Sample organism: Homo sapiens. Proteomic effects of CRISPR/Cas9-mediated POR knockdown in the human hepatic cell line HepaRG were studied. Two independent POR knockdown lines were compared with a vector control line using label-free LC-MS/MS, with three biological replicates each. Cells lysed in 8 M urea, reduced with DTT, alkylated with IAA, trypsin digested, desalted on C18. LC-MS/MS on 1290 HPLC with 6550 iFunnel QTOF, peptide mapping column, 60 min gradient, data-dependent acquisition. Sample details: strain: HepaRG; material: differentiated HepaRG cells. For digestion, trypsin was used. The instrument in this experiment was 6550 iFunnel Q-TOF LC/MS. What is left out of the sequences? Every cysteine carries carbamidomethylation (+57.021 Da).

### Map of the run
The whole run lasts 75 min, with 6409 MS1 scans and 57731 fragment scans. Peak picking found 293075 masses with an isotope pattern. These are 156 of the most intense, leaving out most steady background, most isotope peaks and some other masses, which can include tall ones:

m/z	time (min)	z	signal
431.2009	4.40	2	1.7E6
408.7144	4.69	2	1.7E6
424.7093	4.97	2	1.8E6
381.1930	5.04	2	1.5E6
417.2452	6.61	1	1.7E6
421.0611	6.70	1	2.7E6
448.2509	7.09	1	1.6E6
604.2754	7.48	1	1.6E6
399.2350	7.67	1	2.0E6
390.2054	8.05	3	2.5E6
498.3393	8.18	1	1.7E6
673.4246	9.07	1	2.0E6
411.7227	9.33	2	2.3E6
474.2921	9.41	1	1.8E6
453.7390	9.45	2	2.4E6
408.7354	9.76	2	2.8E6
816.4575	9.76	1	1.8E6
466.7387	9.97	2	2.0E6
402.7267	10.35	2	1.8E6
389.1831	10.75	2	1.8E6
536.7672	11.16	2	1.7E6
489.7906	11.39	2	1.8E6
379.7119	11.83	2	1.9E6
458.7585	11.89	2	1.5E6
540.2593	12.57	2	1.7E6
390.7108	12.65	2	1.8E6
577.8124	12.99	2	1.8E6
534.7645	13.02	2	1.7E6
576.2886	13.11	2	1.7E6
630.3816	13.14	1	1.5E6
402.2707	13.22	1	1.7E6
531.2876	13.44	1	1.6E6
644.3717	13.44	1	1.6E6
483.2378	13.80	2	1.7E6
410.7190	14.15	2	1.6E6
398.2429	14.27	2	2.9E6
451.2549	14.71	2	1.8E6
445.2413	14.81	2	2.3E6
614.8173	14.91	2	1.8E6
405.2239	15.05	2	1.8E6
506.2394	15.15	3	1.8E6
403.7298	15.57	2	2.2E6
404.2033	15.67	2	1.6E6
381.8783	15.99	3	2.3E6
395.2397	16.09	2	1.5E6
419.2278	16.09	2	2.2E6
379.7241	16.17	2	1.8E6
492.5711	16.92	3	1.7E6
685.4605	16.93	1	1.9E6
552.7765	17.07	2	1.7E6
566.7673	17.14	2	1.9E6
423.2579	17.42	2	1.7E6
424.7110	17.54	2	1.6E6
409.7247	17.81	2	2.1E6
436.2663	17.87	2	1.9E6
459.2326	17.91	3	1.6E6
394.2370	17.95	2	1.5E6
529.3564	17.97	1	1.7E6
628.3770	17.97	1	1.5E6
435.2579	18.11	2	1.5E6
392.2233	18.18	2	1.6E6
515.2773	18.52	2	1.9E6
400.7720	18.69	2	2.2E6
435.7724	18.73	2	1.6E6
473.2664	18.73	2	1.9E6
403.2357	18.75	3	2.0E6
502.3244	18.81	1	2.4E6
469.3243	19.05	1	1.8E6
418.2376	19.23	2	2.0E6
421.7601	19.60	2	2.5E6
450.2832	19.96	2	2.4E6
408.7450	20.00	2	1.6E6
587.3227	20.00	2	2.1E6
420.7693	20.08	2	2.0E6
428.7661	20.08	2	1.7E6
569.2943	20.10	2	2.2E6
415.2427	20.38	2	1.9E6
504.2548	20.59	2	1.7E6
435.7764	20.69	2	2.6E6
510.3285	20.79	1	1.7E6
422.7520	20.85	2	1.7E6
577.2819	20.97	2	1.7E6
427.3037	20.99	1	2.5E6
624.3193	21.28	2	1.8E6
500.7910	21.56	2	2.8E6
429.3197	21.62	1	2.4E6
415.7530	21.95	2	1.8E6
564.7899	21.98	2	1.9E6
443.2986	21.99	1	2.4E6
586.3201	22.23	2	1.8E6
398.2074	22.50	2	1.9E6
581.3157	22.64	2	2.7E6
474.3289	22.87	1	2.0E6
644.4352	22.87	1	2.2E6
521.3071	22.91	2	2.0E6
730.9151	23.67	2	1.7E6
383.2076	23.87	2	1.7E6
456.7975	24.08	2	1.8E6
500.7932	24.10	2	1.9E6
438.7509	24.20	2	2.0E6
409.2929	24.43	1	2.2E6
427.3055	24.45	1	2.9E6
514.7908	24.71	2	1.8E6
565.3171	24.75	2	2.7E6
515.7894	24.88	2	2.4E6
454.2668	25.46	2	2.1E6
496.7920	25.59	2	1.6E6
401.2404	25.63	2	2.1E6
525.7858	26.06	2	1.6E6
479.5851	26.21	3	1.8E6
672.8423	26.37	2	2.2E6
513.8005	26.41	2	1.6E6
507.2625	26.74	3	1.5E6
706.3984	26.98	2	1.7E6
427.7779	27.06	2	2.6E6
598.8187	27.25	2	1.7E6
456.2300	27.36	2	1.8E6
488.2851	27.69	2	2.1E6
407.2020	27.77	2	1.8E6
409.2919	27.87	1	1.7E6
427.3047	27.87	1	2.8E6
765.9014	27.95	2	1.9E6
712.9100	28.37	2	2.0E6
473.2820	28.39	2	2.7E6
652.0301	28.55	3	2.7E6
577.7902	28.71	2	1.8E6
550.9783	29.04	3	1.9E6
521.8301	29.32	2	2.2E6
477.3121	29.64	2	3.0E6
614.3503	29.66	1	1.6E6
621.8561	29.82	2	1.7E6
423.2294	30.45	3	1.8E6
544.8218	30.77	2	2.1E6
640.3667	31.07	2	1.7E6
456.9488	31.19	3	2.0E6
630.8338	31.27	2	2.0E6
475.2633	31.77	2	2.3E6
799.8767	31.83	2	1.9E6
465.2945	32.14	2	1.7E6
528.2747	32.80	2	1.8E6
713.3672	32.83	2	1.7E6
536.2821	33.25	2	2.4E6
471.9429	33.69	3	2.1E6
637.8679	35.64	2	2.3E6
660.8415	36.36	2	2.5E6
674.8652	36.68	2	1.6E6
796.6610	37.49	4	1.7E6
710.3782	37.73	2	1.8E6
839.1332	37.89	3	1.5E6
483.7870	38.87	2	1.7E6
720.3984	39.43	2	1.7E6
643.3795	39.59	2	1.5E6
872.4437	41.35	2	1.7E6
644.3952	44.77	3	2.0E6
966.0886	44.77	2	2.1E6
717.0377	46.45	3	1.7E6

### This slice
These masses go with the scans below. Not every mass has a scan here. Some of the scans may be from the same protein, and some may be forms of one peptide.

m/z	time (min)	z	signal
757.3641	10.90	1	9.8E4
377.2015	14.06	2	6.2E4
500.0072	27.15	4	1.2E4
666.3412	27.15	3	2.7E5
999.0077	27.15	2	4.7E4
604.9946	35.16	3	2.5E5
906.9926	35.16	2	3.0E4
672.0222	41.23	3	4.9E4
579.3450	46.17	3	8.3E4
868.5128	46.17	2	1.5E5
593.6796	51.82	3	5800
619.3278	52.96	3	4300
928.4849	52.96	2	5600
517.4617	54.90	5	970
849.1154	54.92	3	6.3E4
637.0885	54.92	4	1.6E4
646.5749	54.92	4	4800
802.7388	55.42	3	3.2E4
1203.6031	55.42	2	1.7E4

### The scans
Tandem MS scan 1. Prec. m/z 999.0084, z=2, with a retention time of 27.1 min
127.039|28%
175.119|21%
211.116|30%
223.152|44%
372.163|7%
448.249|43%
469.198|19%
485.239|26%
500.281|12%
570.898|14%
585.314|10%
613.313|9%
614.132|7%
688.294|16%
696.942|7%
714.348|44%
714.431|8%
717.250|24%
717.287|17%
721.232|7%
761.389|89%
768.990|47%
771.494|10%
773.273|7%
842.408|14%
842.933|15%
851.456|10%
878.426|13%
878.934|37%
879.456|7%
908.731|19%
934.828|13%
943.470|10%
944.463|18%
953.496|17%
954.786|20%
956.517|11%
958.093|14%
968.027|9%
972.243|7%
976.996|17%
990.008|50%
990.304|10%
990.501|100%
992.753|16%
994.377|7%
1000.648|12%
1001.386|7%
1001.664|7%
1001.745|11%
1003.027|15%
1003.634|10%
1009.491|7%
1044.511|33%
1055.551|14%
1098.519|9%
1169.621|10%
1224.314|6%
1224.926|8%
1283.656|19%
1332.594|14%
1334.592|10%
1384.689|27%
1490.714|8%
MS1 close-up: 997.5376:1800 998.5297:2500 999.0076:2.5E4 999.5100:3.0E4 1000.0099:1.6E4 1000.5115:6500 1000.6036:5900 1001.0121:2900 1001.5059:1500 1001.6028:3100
Peak assignments: 175.119: y1 | 953.496: y7 | 1283.656: y10 | 1384.689: y11 | 761.389: y12++ | 842.933: y13++ | 878.426: y14++ | 613.313: b5 | 714.348: b6 | 842.408: b7 | 943.470: b8 | 1044.511: b9 | 585.314: a5 | 990.008: parent-H2O++ | 990.501: parent-NH3++ | 372.163: int. AYH
Sequences that fit:
#1 LQAYHTQTTPLIEYYR, probability 99%
Protein: Adenylate kinase 2, mitochondrial (AK2, P54819)

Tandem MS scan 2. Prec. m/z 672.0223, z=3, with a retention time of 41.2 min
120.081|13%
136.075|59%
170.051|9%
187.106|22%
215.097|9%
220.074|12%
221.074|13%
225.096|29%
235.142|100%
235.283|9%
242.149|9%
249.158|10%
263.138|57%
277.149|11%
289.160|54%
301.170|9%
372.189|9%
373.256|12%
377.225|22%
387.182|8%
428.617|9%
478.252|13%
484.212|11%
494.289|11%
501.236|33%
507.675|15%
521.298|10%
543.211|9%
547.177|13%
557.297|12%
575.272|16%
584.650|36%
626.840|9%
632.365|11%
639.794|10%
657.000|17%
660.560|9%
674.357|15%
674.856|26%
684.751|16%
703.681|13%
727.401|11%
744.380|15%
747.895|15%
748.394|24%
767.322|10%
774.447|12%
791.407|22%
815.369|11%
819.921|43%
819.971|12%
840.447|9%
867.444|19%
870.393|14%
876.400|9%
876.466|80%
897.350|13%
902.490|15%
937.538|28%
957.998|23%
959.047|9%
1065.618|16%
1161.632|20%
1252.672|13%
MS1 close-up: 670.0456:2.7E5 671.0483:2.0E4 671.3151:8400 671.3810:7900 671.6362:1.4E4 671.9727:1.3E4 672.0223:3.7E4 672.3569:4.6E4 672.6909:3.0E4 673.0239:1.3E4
Peak assignments: 289.160: y2 | 501.236: y4 | 727.401: y6 | 937.538: y8 | 1161.632: y10 | 674.357: y11++ | 747.895: y12++ | 791.407: y13++ | 819.921: y14++ | 876.466: y15++ | 957.998: y16++ | 263.138: b2 | 484.212: y4-NH3 | 867.444: y15-H2O++ | 748.394: b13-H2O++ | 235.142: a2 | 225.096: int. SH | 120.081: immonium F | 136.075: immonium Y
Sequences that fit:
#1 VYIGSFWSHPLLIPDNR, probability 99%
Protein: EH domain-containing protein 1 (EHD1, Q9H4M9) (or a close relative)

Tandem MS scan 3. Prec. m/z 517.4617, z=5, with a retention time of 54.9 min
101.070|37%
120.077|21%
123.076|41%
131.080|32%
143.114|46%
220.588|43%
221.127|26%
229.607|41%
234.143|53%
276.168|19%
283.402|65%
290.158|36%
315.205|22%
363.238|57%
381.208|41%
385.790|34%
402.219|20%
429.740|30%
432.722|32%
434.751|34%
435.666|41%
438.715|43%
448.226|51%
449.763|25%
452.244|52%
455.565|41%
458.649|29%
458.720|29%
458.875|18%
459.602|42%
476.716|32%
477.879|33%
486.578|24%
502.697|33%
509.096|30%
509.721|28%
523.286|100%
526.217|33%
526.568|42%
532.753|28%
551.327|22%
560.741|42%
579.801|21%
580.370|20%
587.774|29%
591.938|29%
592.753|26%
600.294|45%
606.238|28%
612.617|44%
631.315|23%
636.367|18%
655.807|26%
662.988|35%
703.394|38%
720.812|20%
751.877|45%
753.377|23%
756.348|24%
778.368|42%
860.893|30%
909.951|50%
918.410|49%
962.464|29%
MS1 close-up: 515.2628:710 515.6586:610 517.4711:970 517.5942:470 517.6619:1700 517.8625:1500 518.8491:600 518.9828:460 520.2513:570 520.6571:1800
Peak assignments: 234.143: y2 | 381.208: y3 | 452.244: y4 | 523.286: y5 | 636.367: y6 | 751.877: y14++ | 909.951: y17++ | 290.158: b3-H2O | 448.226: b5-H2O | 962.464: b10-H2O | 532.753: b11-NH3++ | 756.348: b15-H2O++ | 143.114: a2 | 101.070: immonium Q | 120.077: immonium F
Sequences that fit:
#1 GIHSAIDASQTPDVVFASILAAFSK and a calcium ion in place of two protons (+37.947 Da), position not fixed by the fragments, probability 40%
#2 none of these, probability 60%
Protein: Adenylate kinase 2, mitochondrial (AK2, P54819), if the peptide is right

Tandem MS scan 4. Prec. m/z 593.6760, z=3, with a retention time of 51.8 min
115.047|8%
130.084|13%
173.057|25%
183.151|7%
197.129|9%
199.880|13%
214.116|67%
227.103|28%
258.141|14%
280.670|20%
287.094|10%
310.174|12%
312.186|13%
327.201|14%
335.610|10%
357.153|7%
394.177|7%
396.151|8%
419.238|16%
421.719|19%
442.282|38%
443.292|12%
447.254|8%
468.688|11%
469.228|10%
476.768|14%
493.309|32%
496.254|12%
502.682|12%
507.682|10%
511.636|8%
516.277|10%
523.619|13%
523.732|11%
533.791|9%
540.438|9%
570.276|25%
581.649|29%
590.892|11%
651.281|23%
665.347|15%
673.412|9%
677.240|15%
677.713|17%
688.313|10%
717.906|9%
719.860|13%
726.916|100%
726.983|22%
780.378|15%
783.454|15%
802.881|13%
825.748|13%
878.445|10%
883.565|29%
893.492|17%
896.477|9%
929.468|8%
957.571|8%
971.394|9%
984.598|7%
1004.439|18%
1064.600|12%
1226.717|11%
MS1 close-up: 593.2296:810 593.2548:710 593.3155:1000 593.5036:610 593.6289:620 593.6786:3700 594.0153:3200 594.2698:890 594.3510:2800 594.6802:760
Peak assignments: 447.254: y4 | 280.670: y5++ | 673.412: y6 | 883.565: y8 | 442.282: y8++ | 984.598: y9 | 1226.717: y11 | 726.916: y13++ | 783.454: y14++ | 214.116: b2 | 327.201: b3 | 896.477: b8 | 130.084: y1-NH3 | 258.141: y2-NH3 | 717.906: y13-H2O++ | 878.445: b8-H2O | 469.228: int. LPEE | 570.276: int. PEELT
Sequences that fit:
#1 [Carbamyl]-GLLPEELTPLILATQK, probability 85%
#2 none of these, probability 15%
Protein: Electron transfer flavoprotein subunit alpha, mitochondrial (ETFA, P13804)

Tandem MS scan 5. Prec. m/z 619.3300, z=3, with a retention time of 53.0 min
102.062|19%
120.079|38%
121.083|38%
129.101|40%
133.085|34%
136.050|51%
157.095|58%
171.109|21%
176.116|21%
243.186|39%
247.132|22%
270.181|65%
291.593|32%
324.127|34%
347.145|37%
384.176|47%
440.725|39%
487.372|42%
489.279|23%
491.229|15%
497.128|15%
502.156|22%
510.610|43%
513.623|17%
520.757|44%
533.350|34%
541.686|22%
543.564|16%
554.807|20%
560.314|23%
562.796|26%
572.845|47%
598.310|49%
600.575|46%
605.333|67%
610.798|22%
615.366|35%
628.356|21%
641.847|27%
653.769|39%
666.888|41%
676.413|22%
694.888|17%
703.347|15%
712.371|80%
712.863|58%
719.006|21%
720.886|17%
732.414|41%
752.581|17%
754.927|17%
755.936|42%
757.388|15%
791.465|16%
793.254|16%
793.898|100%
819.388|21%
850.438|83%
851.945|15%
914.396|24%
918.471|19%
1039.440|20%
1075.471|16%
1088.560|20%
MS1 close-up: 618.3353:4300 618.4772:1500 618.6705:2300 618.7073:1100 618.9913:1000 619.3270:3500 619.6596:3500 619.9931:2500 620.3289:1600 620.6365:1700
Peak assignments: 489.279: y5 | 560.314: y6 | 562.796: y11++ | 598.310: y12++ | 712.371: y14++ | 793.898: y15++ | 850.438: y16++ | 157.095: b1 | 270.181: b2 | 1088.560: b9 | 129.101: a1
Sequences that fit:
#1 [Carbamyl]-LLYDLADQLHAAVGASR, probability 80%
#2 none of these, probability 20%
Protein: Electron transfer flavoprotein subunit alpha, mitochondrial (ETFA, P13804), if the peptide is right

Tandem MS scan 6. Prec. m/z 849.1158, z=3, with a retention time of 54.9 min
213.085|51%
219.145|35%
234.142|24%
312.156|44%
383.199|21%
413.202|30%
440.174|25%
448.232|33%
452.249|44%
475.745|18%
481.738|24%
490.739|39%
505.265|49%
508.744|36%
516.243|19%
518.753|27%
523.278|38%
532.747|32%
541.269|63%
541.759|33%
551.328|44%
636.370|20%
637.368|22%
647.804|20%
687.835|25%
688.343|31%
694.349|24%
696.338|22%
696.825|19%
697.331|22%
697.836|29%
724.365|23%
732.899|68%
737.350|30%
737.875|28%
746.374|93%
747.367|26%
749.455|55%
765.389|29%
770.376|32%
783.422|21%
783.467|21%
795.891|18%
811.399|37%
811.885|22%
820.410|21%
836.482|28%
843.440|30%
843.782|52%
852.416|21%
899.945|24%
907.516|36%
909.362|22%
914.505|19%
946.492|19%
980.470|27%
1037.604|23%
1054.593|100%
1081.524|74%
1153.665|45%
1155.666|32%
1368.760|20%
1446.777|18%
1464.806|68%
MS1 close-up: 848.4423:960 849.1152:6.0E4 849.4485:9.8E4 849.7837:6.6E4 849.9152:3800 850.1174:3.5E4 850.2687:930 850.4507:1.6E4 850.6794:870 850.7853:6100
Peak assignments: 234.142: y2 | 452.249: y4 | 523.278: y5 | 636.370: y6 | 749.455: y7 | 836.482: y8 | 907.516: y9 | 1054.593: y10 | 1153.665: y11 | 1464.806: y14 | 732.899: y14++ | 783.422: y15++ | 694.349: b7 | 765.389: b8 | 383.199: b8++ | 852.416: b9 | 980.470: b10 | 490.739: b10++ | 1081.524: b11 | 541.269: b11++ | 746.374: b15++ | 1446.777: y14-H2O | 448.232: b5-H2O | 747.367: b8-H2O | 481.738: b10-H2O++ | 532.747: b11-NH3++ | 687.835: b14-H2O++ | 737.875: b15-NH3++ | 811.399: b16-NH3++ | 946.492: b19-H2O++ | 843.440: parent-NH3+++ | 213.085: int. PD | 312.156: int. PDV | 413.202: int. TPDV | 688.343: b14-H2O++ isotope | 843.782: parent-NH3+++ isotope
Sequences that fit:
#1 GIHSAIDASQTPDVVFASILAAFSK, probability 99%
Protein: Adenylate kinase 2, mitochondrial (AK2, P54819)

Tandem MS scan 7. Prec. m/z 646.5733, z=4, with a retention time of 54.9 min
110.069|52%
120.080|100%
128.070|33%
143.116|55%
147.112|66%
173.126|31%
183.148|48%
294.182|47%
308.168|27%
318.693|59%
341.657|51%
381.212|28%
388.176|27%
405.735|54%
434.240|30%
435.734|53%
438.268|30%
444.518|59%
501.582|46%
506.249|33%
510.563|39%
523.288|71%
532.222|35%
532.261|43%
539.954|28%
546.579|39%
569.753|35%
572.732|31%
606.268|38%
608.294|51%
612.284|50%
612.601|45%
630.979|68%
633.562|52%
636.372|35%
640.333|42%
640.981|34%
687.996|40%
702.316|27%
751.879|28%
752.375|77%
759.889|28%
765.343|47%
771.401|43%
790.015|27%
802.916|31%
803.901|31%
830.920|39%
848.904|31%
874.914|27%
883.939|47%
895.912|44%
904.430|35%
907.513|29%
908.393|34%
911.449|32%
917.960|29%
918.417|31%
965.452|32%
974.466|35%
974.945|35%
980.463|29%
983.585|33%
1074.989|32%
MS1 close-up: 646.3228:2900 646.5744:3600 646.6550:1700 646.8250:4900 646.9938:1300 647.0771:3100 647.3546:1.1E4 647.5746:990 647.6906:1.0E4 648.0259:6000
Peak assignments: 147.112: y1 | 381.212: y3 | 523.288: y5 | 636.372: y6 | 318.693: y6++ | 907.513: y9 | 751.879: y14++ | 308.168: b3 | 980.463: b10 | 765.343: b15++ | 974.466: b19++ | 434.240: y4-H2O | 532.261: b11-H2O++ | 965.452: b19-H2O++ | 143.116: a2 | 110.069: immonium H | 120.080: immonium F
Sequences that fit:
#1 GIHSAIDASQTPDVVFASILAAFSK, carrying a calcium ion in place of two protons (+37.947 Da) at an undetermined site, probability 40%
#2 none of these, probability 60%
Protein: Adenylate kinase 2, mitochondrial (AK2, P54819), if the peptide is right

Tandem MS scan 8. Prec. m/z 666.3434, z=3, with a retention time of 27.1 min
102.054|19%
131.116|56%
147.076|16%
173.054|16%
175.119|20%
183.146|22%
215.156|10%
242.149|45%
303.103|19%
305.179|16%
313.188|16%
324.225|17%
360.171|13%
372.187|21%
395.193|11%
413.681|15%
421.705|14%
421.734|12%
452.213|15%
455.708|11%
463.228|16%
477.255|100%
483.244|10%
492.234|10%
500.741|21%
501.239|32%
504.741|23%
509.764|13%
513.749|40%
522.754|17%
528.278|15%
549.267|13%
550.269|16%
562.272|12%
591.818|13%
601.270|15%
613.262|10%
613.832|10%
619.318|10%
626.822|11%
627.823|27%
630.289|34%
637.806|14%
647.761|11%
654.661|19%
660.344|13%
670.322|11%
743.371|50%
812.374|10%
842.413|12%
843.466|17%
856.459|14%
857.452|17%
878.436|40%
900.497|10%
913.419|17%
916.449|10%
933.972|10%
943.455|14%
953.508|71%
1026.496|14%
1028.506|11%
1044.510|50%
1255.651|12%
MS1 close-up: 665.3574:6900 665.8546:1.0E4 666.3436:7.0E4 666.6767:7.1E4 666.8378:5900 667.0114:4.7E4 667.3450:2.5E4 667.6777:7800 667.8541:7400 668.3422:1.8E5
The same neutral mass as scan 1, in a different charge state and at about the same time. Shared peaks include that scan's b7, b8, b9, y1, y7 and y14++.
Peak assignments: 175.119: y1 | 501.239: y3 | 630.289: y4 | 743.371: y5 | 372.187: y5++ | 856.459: y6 | 953.508: y7 | 477.255: y7++ | 878.436: y14++ | 242.149: b2 | 313.188: b3 | 842.413: b7 | 421.705: b7++ | 943.455: b8 | 1044.510: b9 | 522.754: b9++ | 627.823: b11++ | 613.262: y4-NH3 | 933.972: y15-NH3++ | 463.228: b8-H2O++ | 1026.496: b9-H2O | 513.749: b9-H2O++ | 562.272: b10-H2O++ | 619.318: b11-NH3++ | 660.344: parent-H2O+++ | 324.225: int. PLI | 102.054: immonium E
Sequences that fit:
#1 LQAYHTQTTPLIEYYR, probability 99%
Protein: Adenylate kinase 2, mitochondrial (AK2, P54819)

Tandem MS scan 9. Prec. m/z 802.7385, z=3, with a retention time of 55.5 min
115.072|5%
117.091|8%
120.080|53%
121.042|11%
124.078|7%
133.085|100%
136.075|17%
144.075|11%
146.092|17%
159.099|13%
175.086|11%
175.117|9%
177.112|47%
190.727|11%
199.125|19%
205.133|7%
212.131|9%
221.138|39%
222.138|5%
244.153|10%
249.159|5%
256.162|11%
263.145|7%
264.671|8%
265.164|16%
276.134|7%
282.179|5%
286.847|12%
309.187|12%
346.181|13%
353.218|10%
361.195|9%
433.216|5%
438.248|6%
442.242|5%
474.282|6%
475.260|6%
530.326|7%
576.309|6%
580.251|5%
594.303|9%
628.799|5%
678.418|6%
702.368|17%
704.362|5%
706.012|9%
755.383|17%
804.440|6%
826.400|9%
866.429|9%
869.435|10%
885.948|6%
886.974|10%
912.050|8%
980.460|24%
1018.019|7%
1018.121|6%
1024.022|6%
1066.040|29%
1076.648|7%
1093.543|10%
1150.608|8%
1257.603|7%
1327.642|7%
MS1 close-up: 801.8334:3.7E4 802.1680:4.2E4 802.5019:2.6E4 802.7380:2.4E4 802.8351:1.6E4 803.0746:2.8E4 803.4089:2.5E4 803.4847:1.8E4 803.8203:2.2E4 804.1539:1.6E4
Peak assignments: 175.117: y1 | 361.195: y2 | 474.282: y3 | 702.368: y5 | 433.216: y6++ | 980.460: y7 | 1093.543: y8 | 628.799: y9++ | 1327.642: y10 | 826.400: y13++ | 1066.040: y17++ | 276.134: b3 | 755.383: b7 | 869.435: b8 | 1150.608: b11 | 282.179: int. PIA | 594.303: int. PPVWN | 120.080: immonium F | 136.075: immonium Y
Sequences that fit:
#1 GAFPPVWNPIAYLDYNNLWR, probability 99%
Protein: Amine oxidase [flavin-containing] A (MAOA, P21397)

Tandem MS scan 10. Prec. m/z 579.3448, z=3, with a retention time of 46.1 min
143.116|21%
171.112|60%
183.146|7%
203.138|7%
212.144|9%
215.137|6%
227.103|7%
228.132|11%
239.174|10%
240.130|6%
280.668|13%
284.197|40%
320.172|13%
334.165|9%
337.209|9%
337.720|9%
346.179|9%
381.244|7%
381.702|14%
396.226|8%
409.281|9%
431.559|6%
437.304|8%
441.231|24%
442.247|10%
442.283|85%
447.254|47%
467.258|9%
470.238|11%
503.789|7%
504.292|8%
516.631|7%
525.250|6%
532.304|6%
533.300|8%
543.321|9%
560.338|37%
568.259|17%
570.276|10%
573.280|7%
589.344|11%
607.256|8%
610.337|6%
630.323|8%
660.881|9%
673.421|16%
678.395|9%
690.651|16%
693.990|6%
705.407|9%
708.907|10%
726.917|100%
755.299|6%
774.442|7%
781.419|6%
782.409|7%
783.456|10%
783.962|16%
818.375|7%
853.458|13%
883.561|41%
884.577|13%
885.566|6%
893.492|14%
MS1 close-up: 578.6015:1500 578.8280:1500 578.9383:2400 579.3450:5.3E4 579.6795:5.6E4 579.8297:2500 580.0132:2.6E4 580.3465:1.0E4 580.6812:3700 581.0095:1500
Relative to scan 4, this peptide measures about 42.99 Da lighter. The peaks in common include that scan's y4, y6, y8, y8++, y13++ and y14++.
Peak assignments: 447.254: y4 | 560.338: y5 | 673.421: y6 | 337.209: y6++ | 883.561: y8 | 442.283: y8++ | 678.395: y12++ | 726.917: y13++ | 783.456: y14++ | 171.112: b2 | 284.197: b3 | 381.244: b4 | 853.458: b8 | 543.321: y5-NH3 | 774.442: y14-H2O++ | 143.116: a2 | 215.137: int. LT | 227.103: int. PE | 441.231: int. ELTP | 570.276: int. PEELT | 783.962: y14++ isotope
Sequences that fit:
#1 GLLPEELTPLILATQK, probability 90%
Protein: Electron transfer flavoprotein subunit alpha, mitochondrial (ETFA, P13804)

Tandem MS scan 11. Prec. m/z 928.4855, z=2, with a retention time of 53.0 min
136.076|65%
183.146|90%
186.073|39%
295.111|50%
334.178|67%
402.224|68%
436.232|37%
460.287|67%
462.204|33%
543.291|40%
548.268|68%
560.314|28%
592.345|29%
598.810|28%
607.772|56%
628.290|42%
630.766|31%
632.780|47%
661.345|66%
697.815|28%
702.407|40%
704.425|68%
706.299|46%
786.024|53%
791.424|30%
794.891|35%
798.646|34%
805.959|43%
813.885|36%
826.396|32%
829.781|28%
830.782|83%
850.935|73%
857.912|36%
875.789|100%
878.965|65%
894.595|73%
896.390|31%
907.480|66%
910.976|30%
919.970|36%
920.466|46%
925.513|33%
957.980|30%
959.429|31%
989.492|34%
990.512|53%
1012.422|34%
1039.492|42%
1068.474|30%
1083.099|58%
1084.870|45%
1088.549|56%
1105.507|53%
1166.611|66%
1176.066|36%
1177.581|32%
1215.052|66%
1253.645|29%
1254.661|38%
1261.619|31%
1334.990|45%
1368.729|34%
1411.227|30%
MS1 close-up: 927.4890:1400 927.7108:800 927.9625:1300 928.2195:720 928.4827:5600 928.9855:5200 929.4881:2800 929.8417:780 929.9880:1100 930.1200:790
Peak assignments: none made
Sequences that fit: unidentified

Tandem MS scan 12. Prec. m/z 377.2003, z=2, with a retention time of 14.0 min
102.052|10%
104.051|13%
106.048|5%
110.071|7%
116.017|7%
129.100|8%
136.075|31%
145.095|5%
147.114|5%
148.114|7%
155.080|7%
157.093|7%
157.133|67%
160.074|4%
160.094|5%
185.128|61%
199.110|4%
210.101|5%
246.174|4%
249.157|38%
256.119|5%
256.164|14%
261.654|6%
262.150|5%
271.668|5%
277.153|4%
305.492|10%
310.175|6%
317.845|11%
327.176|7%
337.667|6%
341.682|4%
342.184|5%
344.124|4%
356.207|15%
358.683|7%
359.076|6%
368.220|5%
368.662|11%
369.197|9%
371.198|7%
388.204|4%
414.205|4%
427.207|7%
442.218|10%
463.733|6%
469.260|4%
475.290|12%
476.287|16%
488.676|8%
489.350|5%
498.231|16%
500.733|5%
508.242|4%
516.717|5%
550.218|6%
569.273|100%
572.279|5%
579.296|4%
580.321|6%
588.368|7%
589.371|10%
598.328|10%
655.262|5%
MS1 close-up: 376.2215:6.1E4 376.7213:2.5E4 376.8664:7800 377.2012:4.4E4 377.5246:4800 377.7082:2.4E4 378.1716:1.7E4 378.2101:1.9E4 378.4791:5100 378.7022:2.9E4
Peak assignments: 147.114: y1 | 310.175: y2 | 498.231: y4 | 569.273: y5 | 341.682: y6++ | 185.128: b2 | 256.164: b3 | 129.100: y1-H2O | 369.197: b4-H2O | 157.133: a2 | 104.051: immonium M | 136.075: immonium Y
Sequences that fit:
#1 ALAMGYK, probability 55%
#2 AIAGMYK, probability 5%
#3 none of these, probability 40%
The fragments do not clearly separate these candidates.

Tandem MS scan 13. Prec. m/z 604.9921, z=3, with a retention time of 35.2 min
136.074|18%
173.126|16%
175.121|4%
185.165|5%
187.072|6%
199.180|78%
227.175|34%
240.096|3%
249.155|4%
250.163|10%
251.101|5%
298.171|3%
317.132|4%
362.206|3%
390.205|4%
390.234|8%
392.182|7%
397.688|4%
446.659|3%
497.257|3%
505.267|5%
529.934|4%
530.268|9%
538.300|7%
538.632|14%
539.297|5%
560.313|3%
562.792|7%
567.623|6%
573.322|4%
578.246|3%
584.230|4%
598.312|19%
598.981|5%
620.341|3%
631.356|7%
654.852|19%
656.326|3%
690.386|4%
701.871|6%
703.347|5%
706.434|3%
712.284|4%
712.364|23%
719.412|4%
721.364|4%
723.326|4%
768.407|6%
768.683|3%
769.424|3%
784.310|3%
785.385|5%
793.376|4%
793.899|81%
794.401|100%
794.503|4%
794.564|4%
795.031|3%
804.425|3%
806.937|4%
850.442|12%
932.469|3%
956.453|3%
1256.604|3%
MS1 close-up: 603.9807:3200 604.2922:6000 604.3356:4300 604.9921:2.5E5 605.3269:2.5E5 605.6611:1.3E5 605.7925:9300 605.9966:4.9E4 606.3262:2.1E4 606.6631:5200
Peak assignments: 175.121: y1 | 390.205: y4 | 560.313: y6 | 631.356: y7 | 768.407: y8 | 562.792: y11++ | 598.312: y12++ | 654.852: y13++ | 712.364: y14++ | 793.899: y15++ | 850.442: y16++ | 227.175: b2 | 390.234: b3 | 505.267: b4 | 804.425: b7 | 932.469: b8 | 785.385: y15-NH3++ | 199.180: a2 | 598.981: parent-H2O+++ | 187.072: int. AD | 392.182: int. LYD | 136.074: immonium Y | 794.401: y15++ isotope
Sequences that fit:
#1 LLYDLADQLHAAVGASR, probability 99%
Protein: Electron transfer flavoprotein subunit alpha, mitochondrial (ETFA, P13804)

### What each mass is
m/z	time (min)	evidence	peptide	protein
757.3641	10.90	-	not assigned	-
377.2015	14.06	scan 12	ALAMGYK (uncertain)	-
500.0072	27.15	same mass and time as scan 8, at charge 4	LQAYHTQTTPLIEYYR	AK2
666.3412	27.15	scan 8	LQAYHTQTTPLIEYYR	AK2
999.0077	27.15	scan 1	LQAYHTQTTPLIEYYR	AK2
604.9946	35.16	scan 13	LLYDLADQLHAAVGASR	ETFA
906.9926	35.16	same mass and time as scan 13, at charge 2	LLYDLADQLHAAVGASR	ETFA
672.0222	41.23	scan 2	VYIGSFWSHPLLIPDNR	EHD1 (or a close relative)
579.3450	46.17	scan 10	GLLPEELTPLILATQK	ETFA
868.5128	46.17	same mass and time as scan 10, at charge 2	GLLPEELTPLILATQK	ETFA
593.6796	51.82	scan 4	[Carbamyl]-GLLPEELTPLILATQK	ETFA
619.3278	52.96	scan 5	[Carbamyl]-LLYDLADQLHAAVGASR (uncertain)	ETFA, if the peptide is right
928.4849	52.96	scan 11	not assigned	-
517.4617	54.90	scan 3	GIHSAIDASQTPDVVFASILAAFSK with a calcium ion in place of two protons (+37.947 Da); the site is not settled (only a guess)	AK2, if the peptide is right
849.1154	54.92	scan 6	GIHSAIDASQTPDVVFASILAAFSK	AK2
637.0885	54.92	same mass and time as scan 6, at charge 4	GIHSAIDASQTPDVVFASILAAFSK	AK2
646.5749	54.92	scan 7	GIHSAIDASQTPDVVFASILAAFSK with a calcium ion in place of two protons (+37.947 Da) (unlocalised) (only a guess)	AK2, if the peptide is right
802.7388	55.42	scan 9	GAFPPVWNPIAYLDYNNLWR	MAOA
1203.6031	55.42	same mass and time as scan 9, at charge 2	GAFPPVWNPIAYLDYNNLWR	MAOA

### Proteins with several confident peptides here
- Scans 1, 6 and 8: 2 peptides of Adenylate kinase 2, mitochondrial (AK2, P54819). These scans cover residues 187-202 and 205-229 of its 239 residues. Scans 3 and 7 may belong here too.
- Scans 4, 10 and 13: 2 peptides of Electron transfer flavoprotein subunit alpha, mitochondrial (ETFA, P13804). These scans cover residues 86-101 and 233-249 of its 333 residues. Scan 5 may belong here too.